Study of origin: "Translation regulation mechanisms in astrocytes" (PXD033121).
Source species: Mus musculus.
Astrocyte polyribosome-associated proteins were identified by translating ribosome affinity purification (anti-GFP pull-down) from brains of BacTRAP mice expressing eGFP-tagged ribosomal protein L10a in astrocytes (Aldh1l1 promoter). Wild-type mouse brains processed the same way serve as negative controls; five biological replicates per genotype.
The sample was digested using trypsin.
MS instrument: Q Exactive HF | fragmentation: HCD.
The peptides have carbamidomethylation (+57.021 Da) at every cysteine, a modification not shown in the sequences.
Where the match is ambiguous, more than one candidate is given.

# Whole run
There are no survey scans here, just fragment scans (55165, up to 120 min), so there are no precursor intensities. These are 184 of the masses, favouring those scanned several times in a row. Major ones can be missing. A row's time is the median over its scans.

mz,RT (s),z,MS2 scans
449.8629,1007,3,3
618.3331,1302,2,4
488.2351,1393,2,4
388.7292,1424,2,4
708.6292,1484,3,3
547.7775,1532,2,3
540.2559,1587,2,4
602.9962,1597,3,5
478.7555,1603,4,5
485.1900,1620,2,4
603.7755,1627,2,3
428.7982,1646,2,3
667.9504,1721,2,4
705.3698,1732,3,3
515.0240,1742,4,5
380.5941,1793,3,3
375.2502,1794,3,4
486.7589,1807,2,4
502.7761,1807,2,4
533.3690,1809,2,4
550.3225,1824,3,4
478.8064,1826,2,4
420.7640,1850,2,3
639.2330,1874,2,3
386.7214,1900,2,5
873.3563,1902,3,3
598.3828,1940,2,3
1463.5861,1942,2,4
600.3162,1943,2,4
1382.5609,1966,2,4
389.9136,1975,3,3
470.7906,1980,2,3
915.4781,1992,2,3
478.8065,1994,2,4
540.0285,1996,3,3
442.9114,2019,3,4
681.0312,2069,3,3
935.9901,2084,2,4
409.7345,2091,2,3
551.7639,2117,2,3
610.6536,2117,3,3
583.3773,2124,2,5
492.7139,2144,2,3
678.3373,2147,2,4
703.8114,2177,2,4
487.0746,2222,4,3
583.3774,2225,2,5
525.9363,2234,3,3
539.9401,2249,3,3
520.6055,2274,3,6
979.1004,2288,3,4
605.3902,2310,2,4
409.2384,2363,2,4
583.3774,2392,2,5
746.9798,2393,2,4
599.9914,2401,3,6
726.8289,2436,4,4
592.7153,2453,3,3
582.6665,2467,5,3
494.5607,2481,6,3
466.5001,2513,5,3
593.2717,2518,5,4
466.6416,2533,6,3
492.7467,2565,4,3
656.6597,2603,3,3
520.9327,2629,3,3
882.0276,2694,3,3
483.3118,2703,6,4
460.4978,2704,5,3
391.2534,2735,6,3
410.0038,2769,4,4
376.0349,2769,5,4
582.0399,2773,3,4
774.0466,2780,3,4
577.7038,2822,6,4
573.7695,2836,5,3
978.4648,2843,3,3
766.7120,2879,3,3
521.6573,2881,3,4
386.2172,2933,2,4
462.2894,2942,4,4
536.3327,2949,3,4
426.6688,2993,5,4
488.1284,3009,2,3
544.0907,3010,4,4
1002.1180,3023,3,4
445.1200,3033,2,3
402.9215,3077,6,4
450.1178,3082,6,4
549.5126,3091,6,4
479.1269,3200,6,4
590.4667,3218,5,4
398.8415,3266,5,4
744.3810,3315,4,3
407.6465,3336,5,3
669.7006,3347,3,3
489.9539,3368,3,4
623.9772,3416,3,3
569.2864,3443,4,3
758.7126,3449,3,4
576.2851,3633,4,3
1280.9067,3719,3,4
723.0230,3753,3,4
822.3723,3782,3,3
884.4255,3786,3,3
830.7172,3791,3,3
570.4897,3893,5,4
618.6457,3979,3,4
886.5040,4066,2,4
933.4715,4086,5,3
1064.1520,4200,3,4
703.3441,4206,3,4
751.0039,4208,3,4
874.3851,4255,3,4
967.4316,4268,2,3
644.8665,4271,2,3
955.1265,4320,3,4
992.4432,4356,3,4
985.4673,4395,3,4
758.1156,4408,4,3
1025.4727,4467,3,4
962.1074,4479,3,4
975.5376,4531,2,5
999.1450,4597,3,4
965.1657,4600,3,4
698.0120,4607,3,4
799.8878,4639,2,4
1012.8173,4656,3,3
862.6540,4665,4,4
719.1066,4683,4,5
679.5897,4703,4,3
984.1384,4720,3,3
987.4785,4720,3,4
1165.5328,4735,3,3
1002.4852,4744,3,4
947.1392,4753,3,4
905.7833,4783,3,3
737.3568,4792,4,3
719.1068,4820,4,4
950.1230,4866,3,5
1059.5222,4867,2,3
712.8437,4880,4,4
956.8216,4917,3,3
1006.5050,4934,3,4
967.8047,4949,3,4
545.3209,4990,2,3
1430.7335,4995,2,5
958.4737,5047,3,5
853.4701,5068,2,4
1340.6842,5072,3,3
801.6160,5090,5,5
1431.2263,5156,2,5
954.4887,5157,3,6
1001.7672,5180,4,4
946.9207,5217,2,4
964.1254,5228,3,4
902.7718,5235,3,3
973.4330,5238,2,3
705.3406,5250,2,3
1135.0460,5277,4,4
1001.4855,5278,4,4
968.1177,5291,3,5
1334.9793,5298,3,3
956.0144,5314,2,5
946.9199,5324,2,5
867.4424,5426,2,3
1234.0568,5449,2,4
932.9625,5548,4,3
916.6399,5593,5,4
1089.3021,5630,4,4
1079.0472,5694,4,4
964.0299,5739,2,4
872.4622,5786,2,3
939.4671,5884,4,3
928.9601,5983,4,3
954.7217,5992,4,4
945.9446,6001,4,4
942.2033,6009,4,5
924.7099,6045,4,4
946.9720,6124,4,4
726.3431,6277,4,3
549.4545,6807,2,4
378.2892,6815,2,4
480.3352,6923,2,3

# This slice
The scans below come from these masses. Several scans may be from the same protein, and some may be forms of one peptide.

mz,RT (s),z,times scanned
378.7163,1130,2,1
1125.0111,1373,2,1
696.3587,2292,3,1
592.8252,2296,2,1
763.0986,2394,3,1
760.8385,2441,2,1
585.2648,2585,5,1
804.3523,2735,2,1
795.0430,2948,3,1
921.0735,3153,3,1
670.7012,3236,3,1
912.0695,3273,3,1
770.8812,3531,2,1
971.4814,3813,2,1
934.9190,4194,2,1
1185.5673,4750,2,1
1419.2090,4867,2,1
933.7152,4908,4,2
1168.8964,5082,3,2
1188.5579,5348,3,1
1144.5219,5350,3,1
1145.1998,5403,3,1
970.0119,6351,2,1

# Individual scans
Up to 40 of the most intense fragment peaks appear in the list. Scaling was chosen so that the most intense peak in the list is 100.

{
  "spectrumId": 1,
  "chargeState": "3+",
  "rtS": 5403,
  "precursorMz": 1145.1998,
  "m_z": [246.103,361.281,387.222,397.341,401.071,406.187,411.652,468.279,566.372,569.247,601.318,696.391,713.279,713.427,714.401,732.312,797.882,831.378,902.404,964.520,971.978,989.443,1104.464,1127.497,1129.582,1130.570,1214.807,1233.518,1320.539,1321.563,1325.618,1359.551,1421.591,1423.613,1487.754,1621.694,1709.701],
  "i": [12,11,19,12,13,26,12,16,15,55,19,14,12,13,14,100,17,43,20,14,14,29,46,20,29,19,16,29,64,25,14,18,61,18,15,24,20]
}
First choice: ATLTVDQSSSTAYMQLNSLTSEDSAVYYCAR at M+1 [0.55]; alternatively ATLTVDKSSSTAYMELNSLTSEDSAVYYCAR [0.30]
Ion assignments for the leading candidate:
ion	m/z
b4	387.22
y3	406.19
b5-H2O	468.28
y4	569.25
b6	601.32
y5	732.31
y6	831.38
y7	902.40
y8	989.44
y9	1104.46
y19-NH3++	1127.50
y10	1233.52
y11	1320.54
b13	1325.62
y12	1421.59
y14	1621.69

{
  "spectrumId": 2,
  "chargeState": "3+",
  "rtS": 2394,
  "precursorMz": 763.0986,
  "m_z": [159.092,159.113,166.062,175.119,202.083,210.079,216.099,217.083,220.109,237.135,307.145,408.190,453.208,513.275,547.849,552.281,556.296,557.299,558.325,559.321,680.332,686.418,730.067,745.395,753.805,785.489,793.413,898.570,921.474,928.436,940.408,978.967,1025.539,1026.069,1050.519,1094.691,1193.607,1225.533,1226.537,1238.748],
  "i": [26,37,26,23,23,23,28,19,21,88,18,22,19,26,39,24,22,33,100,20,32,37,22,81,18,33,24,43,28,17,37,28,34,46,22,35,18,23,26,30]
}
First choice: VHSEVQLQQSGPVLVKPGASVK [0.99]
Protein: Immunoglobulin heavy variable V1-19 (Ighv1-19, A0A0A6YWX0)
Ion assignments:
ion	m/z
int QS	216.10
int SE	217.08
b2	237.14
b4	453.21
y11++	547.85
b5	552.28
y6	558.33
b6	680.33
y7	686.42
y8	785.49
b7	793.41
y9	898.57
b8	921.47
y20++	1026.07
y11	1094.69
b11	1193.61
y13	1238.75

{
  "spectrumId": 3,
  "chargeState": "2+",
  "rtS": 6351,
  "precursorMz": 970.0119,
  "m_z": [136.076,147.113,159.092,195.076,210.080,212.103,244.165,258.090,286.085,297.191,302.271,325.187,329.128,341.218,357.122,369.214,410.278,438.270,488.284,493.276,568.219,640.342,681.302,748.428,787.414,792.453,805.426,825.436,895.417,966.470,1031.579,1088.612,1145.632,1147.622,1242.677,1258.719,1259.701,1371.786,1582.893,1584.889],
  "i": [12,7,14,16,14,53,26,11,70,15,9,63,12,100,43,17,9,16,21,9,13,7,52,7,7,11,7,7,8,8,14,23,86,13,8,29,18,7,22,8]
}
First choice: [Formyl]-CPAPNLLGGPSVFIFPPK [0.90]
Protein: Igh protein (Igh, Q6PJB2) (or a close relative)
Ion assignments:
ion	m/z
y1	147.11
int PN	212.10
y2	244.17
a2	258.09
b2	286.09
int PNL	325.19
a3	329.13
y3	341.22
b3	357.12
int PNLL	438.27
y4	488.28
int PAPNL	493.28
b5	568.22
b6	681.30
y10	1088.61
y11	1145.63
y12	1258.72
y15	1582.89

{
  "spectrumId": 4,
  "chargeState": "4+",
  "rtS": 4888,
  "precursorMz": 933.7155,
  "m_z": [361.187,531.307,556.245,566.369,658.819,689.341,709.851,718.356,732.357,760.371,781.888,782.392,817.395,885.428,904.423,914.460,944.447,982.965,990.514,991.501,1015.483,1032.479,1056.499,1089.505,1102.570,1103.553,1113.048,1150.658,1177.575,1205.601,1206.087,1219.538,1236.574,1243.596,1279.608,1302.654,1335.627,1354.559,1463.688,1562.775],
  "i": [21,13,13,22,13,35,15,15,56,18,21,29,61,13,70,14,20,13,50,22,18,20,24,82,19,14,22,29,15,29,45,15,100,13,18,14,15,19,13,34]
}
First choice: no reliable match

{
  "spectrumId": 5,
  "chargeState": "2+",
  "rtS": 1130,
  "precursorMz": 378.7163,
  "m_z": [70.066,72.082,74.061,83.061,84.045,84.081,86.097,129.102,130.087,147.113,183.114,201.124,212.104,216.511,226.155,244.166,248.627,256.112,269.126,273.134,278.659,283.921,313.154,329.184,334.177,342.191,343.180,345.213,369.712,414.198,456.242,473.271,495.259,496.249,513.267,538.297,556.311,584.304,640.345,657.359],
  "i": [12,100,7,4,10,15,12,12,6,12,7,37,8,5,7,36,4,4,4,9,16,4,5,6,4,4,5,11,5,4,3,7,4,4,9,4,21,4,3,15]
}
First choice: KETPGPK [0.60]
Protein: Piezo-type mechanosensitive ion channel component 1 (Piezo1, E2JF22), if the peptide is right
Ion assignments:
ion	m/z
imm(P)	70.07
imm(T)	74.06
imm(E-H2O)	84.05
imm(K-NH3)	84.08
y1-H2O	129.10
y1-NH3	130.09
y1	147.11
y2-H2O	226.16
y2	244.17
b5-NH3++	248.63
parent-H2O++	369.71
b4	456.24
b5-H2O	495.26
b5-NH3	496.25
b5	513.27

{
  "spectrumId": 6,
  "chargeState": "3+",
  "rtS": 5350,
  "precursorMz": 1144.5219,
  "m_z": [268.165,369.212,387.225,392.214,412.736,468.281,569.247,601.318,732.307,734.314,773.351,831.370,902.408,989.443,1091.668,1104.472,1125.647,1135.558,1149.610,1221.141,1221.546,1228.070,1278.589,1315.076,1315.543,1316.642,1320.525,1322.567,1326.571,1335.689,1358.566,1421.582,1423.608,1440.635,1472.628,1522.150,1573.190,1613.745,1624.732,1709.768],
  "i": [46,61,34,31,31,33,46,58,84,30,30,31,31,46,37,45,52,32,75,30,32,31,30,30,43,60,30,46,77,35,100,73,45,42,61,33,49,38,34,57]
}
First choice: no reliable match

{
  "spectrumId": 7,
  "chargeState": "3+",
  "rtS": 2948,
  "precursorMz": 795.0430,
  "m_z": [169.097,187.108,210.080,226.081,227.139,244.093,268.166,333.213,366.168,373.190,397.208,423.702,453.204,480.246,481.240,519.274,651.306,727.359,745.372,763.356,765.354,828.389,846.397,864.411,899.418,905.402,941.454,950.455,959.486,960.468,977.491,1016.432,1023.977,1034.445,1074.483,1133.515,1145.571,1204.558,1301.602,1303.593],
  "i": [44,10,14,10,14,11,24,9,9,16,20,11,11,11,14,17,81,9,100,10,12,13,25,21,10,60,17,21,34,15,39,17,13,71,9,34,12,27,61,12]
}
First choice: GYTMSSQLTLPAVECPEGESVK [0.90]
Protein: Igh protein (Igh, Q58E61)
Ion assignments:
ion	m/z
int PA	169.10
int SV	187.11
int PAV	268.17
y3	333.21
y7++	373.19
int PAVE	397.21
y8++	453.20
y5	519.27
y12++	651.31
y7-H2O	727.36
y7	745.37
y8	905.40
y9-H2O	1016.43
y9	1034.45
y10	1133.52
y11	1204.56
y12	1301.60

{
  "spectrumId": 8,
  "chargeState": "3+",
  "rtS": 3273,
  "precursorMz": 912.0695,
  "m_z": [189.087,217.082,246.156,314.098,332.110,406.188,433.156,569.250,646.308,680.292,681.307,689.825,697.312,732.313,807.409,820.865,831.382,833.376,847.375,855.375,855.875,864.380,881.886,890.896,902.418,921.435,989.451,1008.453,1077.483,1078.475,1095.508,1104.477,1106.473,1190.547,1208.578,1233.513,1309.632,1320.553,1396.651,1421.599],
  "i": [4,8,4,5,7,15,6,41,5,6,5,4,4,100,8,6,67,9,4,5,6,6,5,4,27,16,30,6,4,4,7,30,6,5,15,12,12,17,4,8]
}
First choice: SSSPAYMQLSSLTFEDSAVYYCAR at M+1 [0.90]
Ion assignments:
ion	m/z
y2	246.16
int EDS-H2O	314.10
int EDS	332.11
y3	406.19
y4	569.25
y5	732.31
y6	831.38
y7	902.42
y8	989.45
y9	1104.48
y10	1233.51

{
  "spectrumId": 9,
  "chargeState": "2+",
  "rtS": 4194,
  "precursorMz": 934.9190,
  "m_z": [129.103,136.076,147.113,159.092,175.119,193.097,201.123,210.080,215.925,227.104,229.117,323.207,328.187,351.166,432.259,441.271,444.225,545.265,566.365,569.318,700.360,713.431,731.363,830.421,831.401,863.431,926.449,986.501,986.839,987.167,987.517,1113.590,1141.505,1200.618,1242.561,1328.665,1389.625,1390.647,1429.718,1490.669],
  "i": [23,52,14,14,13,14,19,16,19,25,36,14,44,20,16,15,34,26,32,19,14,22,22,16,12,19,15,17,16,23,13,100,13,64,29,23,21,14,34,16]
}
First choice: ASGYTFTDYYMHWVK [0.99]
Protein: Immunoglobulin heavy variable 1-34 (Ighv1-34, A0A075B5V2)
Ion assignments:
ion	m/z
y1-H2O	129.10
imm(Y)	136.08
y1	147.11
imm(W)	159.09
y3	432.26
y4	569.32
y5	700.36
y6	863.43
y8	1141.51
y9	1242.56
y10	1389.63
y11	1490.67

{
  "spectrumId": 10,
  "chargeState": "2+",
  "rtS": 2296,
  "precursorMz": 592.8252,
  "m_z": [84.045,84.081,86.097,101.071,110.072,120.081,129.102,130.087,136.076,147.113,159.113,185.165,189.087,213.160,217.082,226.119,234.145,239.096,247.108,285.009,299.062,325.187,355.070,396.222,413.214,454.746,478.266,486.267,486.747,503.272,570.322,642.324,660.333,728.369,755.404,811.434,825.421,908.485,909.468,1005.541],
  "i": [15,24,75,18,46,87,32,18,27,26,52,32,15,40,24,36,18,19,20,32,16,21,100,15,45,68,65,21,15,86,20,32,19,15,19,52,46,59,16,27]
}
First choice: VLFPGNAPQNK [0.99]
Protein: Microtubule-associated protein 1A (Map1a, Q9QYR6)
Ion assignments:
ion	m/z
imm(Q-NH3)	84.05
imm(K-NH3)	84.08
imm(L/I)	86.10
imm(Q)	101.07
imm(F)	120.08
y1-H2O	129.10
y1-NH3	130.09
y1	147.11
a2	185.17
b2	213.16
y8++	413.21
y4	486.27
y9++	486.75
y7	728.37
y8	825.42

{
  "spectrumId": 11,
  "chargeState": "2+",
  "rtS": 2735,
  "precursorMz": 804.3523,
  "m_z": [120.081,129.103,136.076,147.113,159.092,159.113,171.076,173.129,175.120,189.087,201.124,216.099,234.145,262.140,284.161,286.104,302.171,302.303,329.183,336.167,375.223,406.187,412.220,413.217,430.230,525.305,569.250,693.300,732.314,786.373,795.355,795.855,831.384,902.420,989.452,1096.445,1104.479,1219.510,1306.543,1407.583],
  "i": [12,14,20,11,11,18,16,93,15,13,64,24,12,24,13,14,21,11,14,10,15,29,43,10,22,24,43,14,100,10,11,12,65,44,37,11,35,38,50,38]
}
First choice: SLTSDDSAVYYCAR [0.99]
Protein: Igh protein (Igh, Q58E61)
Ion assignments:
ion	m/z
imm(Y)	136.08
int TS-H2O	171.08
a2	173.13
y1	175.12
int TS	189.09
b2	201.12
b3-H2O	284.16
b3	302.17
y3	406.19
y4	569.25
y5	732.31
parent-H2O++	795.36
parent-H2O++ isotope	795.86
y6	831.38
y7	902.42
y8	989.45
y9	1104.48
y10	1219.51
y11	1306.54
y12	1407.58

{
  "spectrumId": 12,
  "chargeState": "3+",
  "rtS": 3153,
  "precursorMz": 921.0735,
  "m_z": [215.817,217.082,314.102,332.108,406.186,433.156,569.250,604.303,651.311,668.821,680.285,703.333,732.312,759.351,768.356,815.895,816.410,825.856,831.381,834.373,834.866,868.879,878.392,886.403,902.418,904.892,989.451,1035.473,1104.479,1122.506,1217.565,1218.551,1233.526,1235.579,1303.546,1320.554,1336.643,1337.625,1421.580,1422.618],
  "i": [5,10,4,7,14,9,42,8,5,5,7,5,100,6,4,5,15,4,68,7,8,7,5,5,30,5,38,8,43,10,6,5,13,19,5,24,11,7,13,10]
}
First choice: [Formyl]-SSSTAYMELRSLTSDDSAVYYCAR [0.05]; alternatively S[Formyl]SSTAYMELRSLTSDDSAVYYCAR [0.05]; alternatively SS[Formyl]STAYMELRSLTSDDSAVYYCAR [0.05]; alternatively SSS[Formyl]TAYMELRSLTSDDSAVYYCAR [0.05]
Protein: Igh protein (Igh, Q58E61), if the peptide is right
Ion assignments for the leading candidate:
ion	m/z
y3	406.19
y4	569.25
y5	732.31
y6	831.38
y7	902.42
y8	989.45
y9	1104.48

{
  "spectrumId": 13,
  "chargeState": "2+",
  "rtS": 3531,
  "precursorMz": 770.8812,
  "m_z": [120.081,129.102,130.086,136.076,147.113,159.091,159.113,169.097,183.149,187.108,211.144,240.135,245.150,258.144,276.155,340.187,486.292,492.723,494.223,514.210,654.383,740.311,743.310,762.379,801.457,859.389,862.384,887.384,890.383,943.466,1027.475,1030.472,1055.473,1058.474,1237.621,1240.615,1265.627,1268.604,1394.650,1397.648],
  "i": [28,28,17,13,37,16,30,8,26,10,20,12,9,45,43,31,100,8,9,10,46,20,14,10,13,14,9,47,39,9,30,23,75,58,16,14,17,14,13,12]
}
First choice: [Formyl]-TLSKEFEALM[Oxidation]AEK [0.30]; alternatively QAIRGPAYM[Oxidation]FNEK [0.20]
Protein: Golgb1 protein (Golgb1, B2RWW2), if the peptide is right
Ion assignments for the leading candidate:
ion	m/z
imm(F)	120.08
y1-H2O	129.10
y1-NH3	130.09
y1	147.11
y2-H2O	258.14
y2	276.16
y4	494.22
parent-NH3++	762.38
b12	1394.65

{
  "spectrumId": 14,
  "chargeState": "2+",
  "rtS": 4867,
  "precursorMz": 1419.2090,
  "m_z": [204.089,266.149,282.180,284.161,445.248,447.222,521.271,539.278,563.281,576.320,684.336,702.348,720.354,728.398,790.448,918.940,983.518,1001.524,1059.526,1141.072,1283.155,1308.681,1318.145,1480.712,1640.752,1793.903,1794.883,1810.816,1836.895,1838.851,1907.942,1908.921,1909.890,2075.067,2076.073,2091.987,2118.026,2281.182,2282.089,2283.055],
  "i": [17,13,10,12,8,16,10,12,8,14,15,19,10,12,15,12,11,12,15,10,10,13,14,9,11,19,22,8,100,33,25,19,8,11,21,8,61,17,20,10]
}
First choice: TTAPSVYPLAPVCGDTSGSSVTLGCLVK [0.40]
Ion assignments:
ion	m/z
int PSV-H2O	266.15
int PLA	282.18
int PSV	284.16
int PSVY	447.22
b6-H2O	539.28
y5	576.32
b7-H2O	702.35
b7	720.35
y7	790.45
y18++	918.94
b10-H2O	983.52
b10	1001.52
y21++	1059.53
y22++	1141.07
y13	1308.68
y26++	1318.15
y15	1480.71
y16	1640.75
y18	1836.90
y19	1907.94
y21	2118.03

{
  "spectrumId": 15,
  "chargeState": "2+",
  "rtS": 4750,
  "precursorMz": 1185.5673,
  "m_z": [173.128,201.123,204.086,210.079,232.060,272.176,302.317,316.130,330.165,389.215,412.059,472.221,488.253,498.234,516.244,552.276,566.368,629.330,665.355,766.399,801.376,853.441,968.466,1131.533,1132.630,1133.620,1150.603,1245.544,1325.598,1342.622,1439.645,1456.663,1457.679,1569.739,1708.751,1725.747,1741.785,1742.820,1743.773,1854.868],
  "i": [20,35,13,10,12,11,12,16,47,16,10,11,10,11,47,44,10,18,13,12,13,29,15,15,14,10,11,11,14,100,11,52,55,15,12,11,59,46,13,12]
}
First choice: SLEWIGN[Deamidated]INPNYDSTIYNQK [0.98]
Protein: Igh protein (Igh, Q58E61)
Ion assignments:
ion	m/z
a2	173.13
b2	201.12
int EW	316.13
b3	330.17
y3	389.22
int WIGN[Deamidated]	472.22
b4-H2O	498.23
b4	516.24
y4	552.28
b5	629.33
y5	665.36
y6	766.40
b7	801.38
y7	853.44
y8	968.47
y9	1131.53
y11-NH3	1325.60
y11	1342.62
y12-NH3	1439.65
y12	1456.66
y12 isotope	1457.68
y13	1569.74
y15	1741.79
y16	1854.87

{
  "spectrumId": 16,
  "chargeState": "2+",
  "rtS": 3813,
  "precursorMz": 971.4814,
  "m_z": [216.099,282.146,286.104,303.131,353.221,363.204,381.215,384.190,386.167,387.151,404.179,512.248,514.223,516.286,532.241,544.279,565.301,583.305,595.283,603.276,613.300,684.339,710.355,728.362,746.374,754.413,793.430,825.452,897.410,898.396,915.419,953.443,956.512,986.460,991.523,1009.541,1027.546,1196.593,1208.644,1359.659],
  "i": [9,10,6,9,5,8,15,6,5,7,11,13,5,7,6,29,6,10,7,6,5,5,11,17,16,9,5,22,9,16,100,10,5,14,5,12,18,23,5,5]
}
First choice: WMERTEMLFSLLTER [0.30]
Ion assignments:
ion	m/z
b4	603.28

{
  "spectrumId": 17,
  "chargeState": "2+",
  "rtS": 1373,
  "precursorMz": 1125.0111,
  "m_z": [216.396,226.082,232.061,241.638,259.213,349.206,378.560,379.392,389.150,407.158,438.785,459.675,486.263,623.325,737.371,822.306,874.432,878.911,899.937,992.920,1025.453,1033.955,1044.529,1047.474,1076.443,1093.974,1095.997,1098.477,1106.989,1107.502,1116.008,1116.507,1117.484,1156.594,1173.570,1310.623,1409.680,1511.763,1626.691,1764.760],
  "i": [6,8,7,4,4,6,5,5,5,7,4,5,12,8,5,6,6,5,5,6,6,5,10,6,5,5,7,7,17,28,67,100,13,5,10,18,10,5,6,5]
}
First choice: [Acetyl]-NSYSCSVVHEGLHNHHTTK [0.90]
Protein: Igh protein (Igh, Q6PJB2) (or a close relative)
Ion assignments:
ion	m/z
b2-H2O	226.08
y3	349.21
b3-H2O	389.15
b3	407.16
y4	486.26
y5	623.33
y6	737.37
b7-H2O	822.31
y7	874.43
b17-NH3++	992.92
y9	1044.53
b9	1076.44
parent-H2O++	1116.01
parent-NH3++	1116.51
y10	1173.57
y11	1310.62
y12	1409.68
b14	1626.69

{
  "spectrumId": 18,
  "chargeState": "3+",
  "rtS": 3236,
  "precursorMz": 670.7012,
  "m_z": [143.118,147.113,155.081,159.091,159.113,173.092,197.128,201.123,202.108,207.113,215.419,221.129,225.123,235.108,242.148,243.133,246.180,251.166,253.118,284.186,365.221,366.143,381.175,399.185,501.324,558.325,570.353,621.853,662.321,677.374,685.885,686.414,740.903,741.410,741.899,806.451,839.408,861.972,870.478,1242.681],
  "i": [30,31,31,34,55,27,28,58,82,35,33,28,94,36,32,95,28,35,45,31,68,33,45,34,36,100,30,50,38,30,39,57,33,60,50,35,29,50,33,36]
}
First choice: [Acetyl]-EVQLQQSGAELVKPGASVK [0.90]
Protein: Igh protein (Igh, Q58E61)
Ion assignments:
ion	m/z
y1	147.11
int PG	155.08
int QL	242.15
a2	243.13
y2	246.18
b2-H2O	253.12
b3-H2O	381.18
b3	399.19
y6	558.33
y13++	621.85
y14-NH3++	677.37
y14++	685.89
y7	686.41
y15-H2O++	740.90
y15-NH3++	741.41
y16++	806.45
y17-NH3++	861.97
y17++	870.48
y13	1242.68

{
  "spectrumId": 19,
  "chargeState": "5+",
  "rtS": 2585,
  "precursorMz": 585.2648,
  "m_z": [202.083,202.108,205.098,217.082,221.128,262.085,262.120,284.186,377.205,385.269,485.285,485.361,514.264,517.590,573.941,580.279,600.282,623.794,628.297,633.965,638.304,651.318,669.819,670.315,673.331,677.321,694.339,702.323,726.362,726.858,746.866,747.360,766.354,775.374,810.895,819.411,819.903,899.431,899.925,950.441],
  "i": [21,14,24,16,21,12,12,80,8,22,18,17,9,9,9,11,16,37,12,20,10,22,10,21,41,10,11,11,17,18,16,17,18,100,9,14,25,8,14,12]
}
First choice: not identified

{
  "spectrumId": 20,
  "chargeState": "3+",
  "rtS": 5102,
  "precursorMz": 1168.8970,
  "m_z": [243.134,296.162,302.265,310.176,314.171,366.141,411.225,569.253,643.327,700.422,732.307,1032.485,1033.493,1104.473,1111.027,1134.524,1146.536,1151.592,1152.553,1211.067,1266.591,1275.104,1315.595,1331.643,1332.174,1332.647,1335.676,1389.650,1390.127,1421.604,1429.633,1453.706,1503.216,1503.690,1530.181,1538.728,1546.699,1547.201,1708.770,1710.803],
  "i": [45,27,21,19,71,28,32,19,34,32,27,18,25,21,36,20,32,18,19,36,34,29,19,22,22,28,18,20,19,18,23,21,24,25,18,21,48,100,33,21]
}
First choice: AILTVDKSSSTAYM[Oxidation]ELRSLTSEDSAVYYCAR at M+1 [0.60]
Protein: a variant or close relative of Igh protein (Igh, Q6PJB2), if the peptide is right
Ion assignments:
ion	m/z
y4	569.25
y5	732.31
y9	1104.47
y12	1421.60
y26++	1503.69

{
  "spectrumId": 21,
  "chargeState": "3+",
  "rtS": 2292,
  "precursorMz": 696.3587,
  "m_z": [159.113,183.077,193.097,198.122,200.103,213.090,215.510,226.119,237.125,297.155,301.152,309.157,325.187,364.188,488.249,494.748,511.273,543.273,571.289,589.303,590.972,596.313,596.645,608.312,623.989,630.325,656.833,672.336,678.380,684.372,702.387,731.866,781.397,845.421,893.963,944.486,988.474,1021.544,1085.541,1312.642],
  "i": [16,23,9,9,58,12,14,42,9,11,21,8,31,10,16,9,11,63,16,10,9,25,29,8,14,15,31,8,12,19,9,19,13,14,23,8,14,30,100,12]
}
First choice: AQTPQVYTIPPPREQM[Oxidation]SK [0.90]
Protein: Ig gamma-3 chain C region (P03987)
Ion assignments:
ion	m/z
b2-NH3	183.08
int PQ-CO	198.12
b2	200.10
int PQ	226.12
b3	301.15
int PQV	325.19
int VYT	364.19
int PQVY	488.25
y8++	494.75
y9-CH4SO++	511.27
y9++	543.27
y15+++	596.31
y15+++ isotope	596.65
b6-NH3	608.31
int PQVYTI	702.39
y12++	731.87
y13++	781.40
y15++	893.96
y16++	944.49
y8	988.47
y9-CH4SO	1021.54
y9	1085.54

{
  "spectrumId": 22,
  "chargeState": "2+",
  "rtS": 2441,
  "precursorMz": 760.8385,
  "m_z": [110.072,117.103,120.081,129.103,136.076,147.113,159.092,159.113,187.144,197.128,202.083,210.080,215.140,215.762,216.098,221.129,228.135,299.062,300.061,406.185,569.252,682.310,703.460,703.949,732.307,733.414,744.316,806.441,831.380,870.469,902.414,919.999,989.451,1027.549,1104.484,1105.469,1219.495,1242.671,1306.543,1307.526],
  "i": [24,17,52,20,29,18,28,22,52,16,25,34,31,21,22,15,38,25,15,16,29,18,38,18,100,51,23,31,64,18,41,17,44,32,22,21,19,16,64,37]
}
Against scan 11, the neutral mass is about 87.03 Da lighter. Recurring here: scan 11's y4, y5, y6, y7, y8, y9, y10 and y11. Shifted by that mass: that scan's b3 to 215.14 (b2 here).
First choice: LTSDDSAVYYCAR [0.99]
Protein: Igh protein (Igh, Q58E61)
Ion assignments:
ion	m/z
imm(Y)	136.08
a2	187.14
b2-H2O	197.13
b2	215.14
y3	406.19
y4	569.25
y5	732.31
y6	831.38
y7	902.41
y8	989.45
y9	1104.48
y10	1219.50
y11	1306.54

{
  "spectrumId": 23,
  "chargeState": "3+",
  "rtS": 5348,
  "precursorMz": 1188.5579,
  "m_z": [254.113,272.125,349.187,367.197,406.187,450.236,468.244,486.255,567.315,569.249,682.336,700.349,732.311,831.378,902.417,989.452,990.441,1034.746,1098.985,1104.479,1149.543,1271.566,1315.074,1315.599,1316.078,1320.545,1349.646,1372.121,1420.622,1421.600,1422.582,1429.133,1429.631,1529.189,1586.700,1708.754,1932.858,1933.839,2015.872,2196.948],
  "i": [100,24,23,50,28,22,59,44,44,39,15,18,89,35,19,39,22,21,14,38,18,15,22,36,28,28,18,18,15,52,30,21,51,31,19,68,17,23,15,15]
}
First choice: GKATLTVDTSSSTAYMQLSSLTSEDSAVYYCAR [0.80]; alternatively GKATLTADKSSSTAYMELSSLTSEDSAVYYCAR [0.10]
Ion assignments for the leading candidate:
ion	m/z
y3	406.19
y4	569.25
y5	732.31
y6	831.38
y7	902.42
y8	989.45
y9	1104.48
y11	1320.55
y12	1421.60
y15	1708.75
y17-NH3	1932.86

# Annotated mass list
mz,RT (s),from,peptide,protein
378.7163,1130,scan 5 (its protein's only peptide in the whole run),KETPGPK (uncertain),"Piezo1, if the peptide is right (rests on one peptide)"
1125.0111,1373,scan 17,[Acetyl]-NSYSCSVVHEGLHNHHTTK,Igh (or a close relative)
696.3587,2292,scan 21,AQTPQVYTIPPPREQM[Oxidation]SK,Ig gamma-3 chain C region (P03987)
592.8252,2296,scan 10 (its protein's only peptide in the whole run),VLFPGNAPQNK,Map1a (rests on one peptide)
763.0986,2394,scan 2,VHSEVQLQQSGPVLVKPGASVK,Ighv1-19
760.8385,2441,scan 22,LTSDDSAVYYCAR,Igh
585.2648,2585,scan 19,not assigned,-
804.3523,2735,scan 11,SLTSDDSAVYYCAR,Igh
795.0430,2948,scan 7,GYTMSSQLTLPAVECPEGESVK,Igh
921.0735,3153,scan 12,[Formyl]-SSSTAYMELRSLTSDDSAVYYCAR (only a guess),"Igh, if the peptide is right"
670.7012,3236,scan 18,[Acetyl]-EVQLQQSGAELVKPGASVK,Igh
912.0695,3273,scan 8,SSSPAYMQLSSLTFEDSAVYYCAR at M+1,-
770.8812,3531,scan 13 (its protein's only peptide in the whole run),[Formyl]-TLSKEFEALM[Oxidation]AEK (only a guess),"Golgb1, if the peptide is right (rests on one peptide)"
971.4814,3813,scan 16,WMERTEMLFSLLTER (only a guess),-
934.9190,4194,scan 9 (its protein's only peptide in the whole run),ASGYTFTDYYMHWVK,Ighv1-34 (rests on one peptide)
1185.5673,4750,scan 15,SLEWIGN[Deamidated]INPNYDSTIYNQK,Igh
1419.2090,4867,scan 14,TTAPSVYPLAPVCGDTSGSSVTLGCLVK (only a guess),-
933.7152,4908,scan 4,not assigned,-
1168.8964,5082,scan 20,AILTVDKSSSTAYM[Oxidation]ELRSLTSEDSAVYYCAR at M+1 (uncertain),"a variant or close relative of Igh, if the peptide is right"
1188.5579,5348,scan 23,GKATLTVDTSSSTAYMQLSSLTSEDSAVYYCAR (uncertain),-
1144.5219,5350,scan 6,not assigned,-
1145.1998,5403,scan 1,ATLTVDQSSSTAYMQLNSLTSEDSAVYYCAR at M+1 (uncertain),-
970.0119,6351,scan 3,[Formyl]-CPAPNLLGGPSVFIFPPK,Igh (or a close relative)

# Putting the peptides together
- Scans 3 and 17: 2 peptides of Igh protein (Igh, Q6PJB2). These scans cover residues 247-264 and 439-457 of its 465 residues. Each could also come from a close relative. Scan 20 may belong here too.
- Scans 7, 11, 15, 18 and 22: 5 peptides of Igh protein (Igh, Q58E61). These scans cover residues 20-38, 63-82, 104-117 and 203-224 of its 485 residues. Scan 12 may belong here too.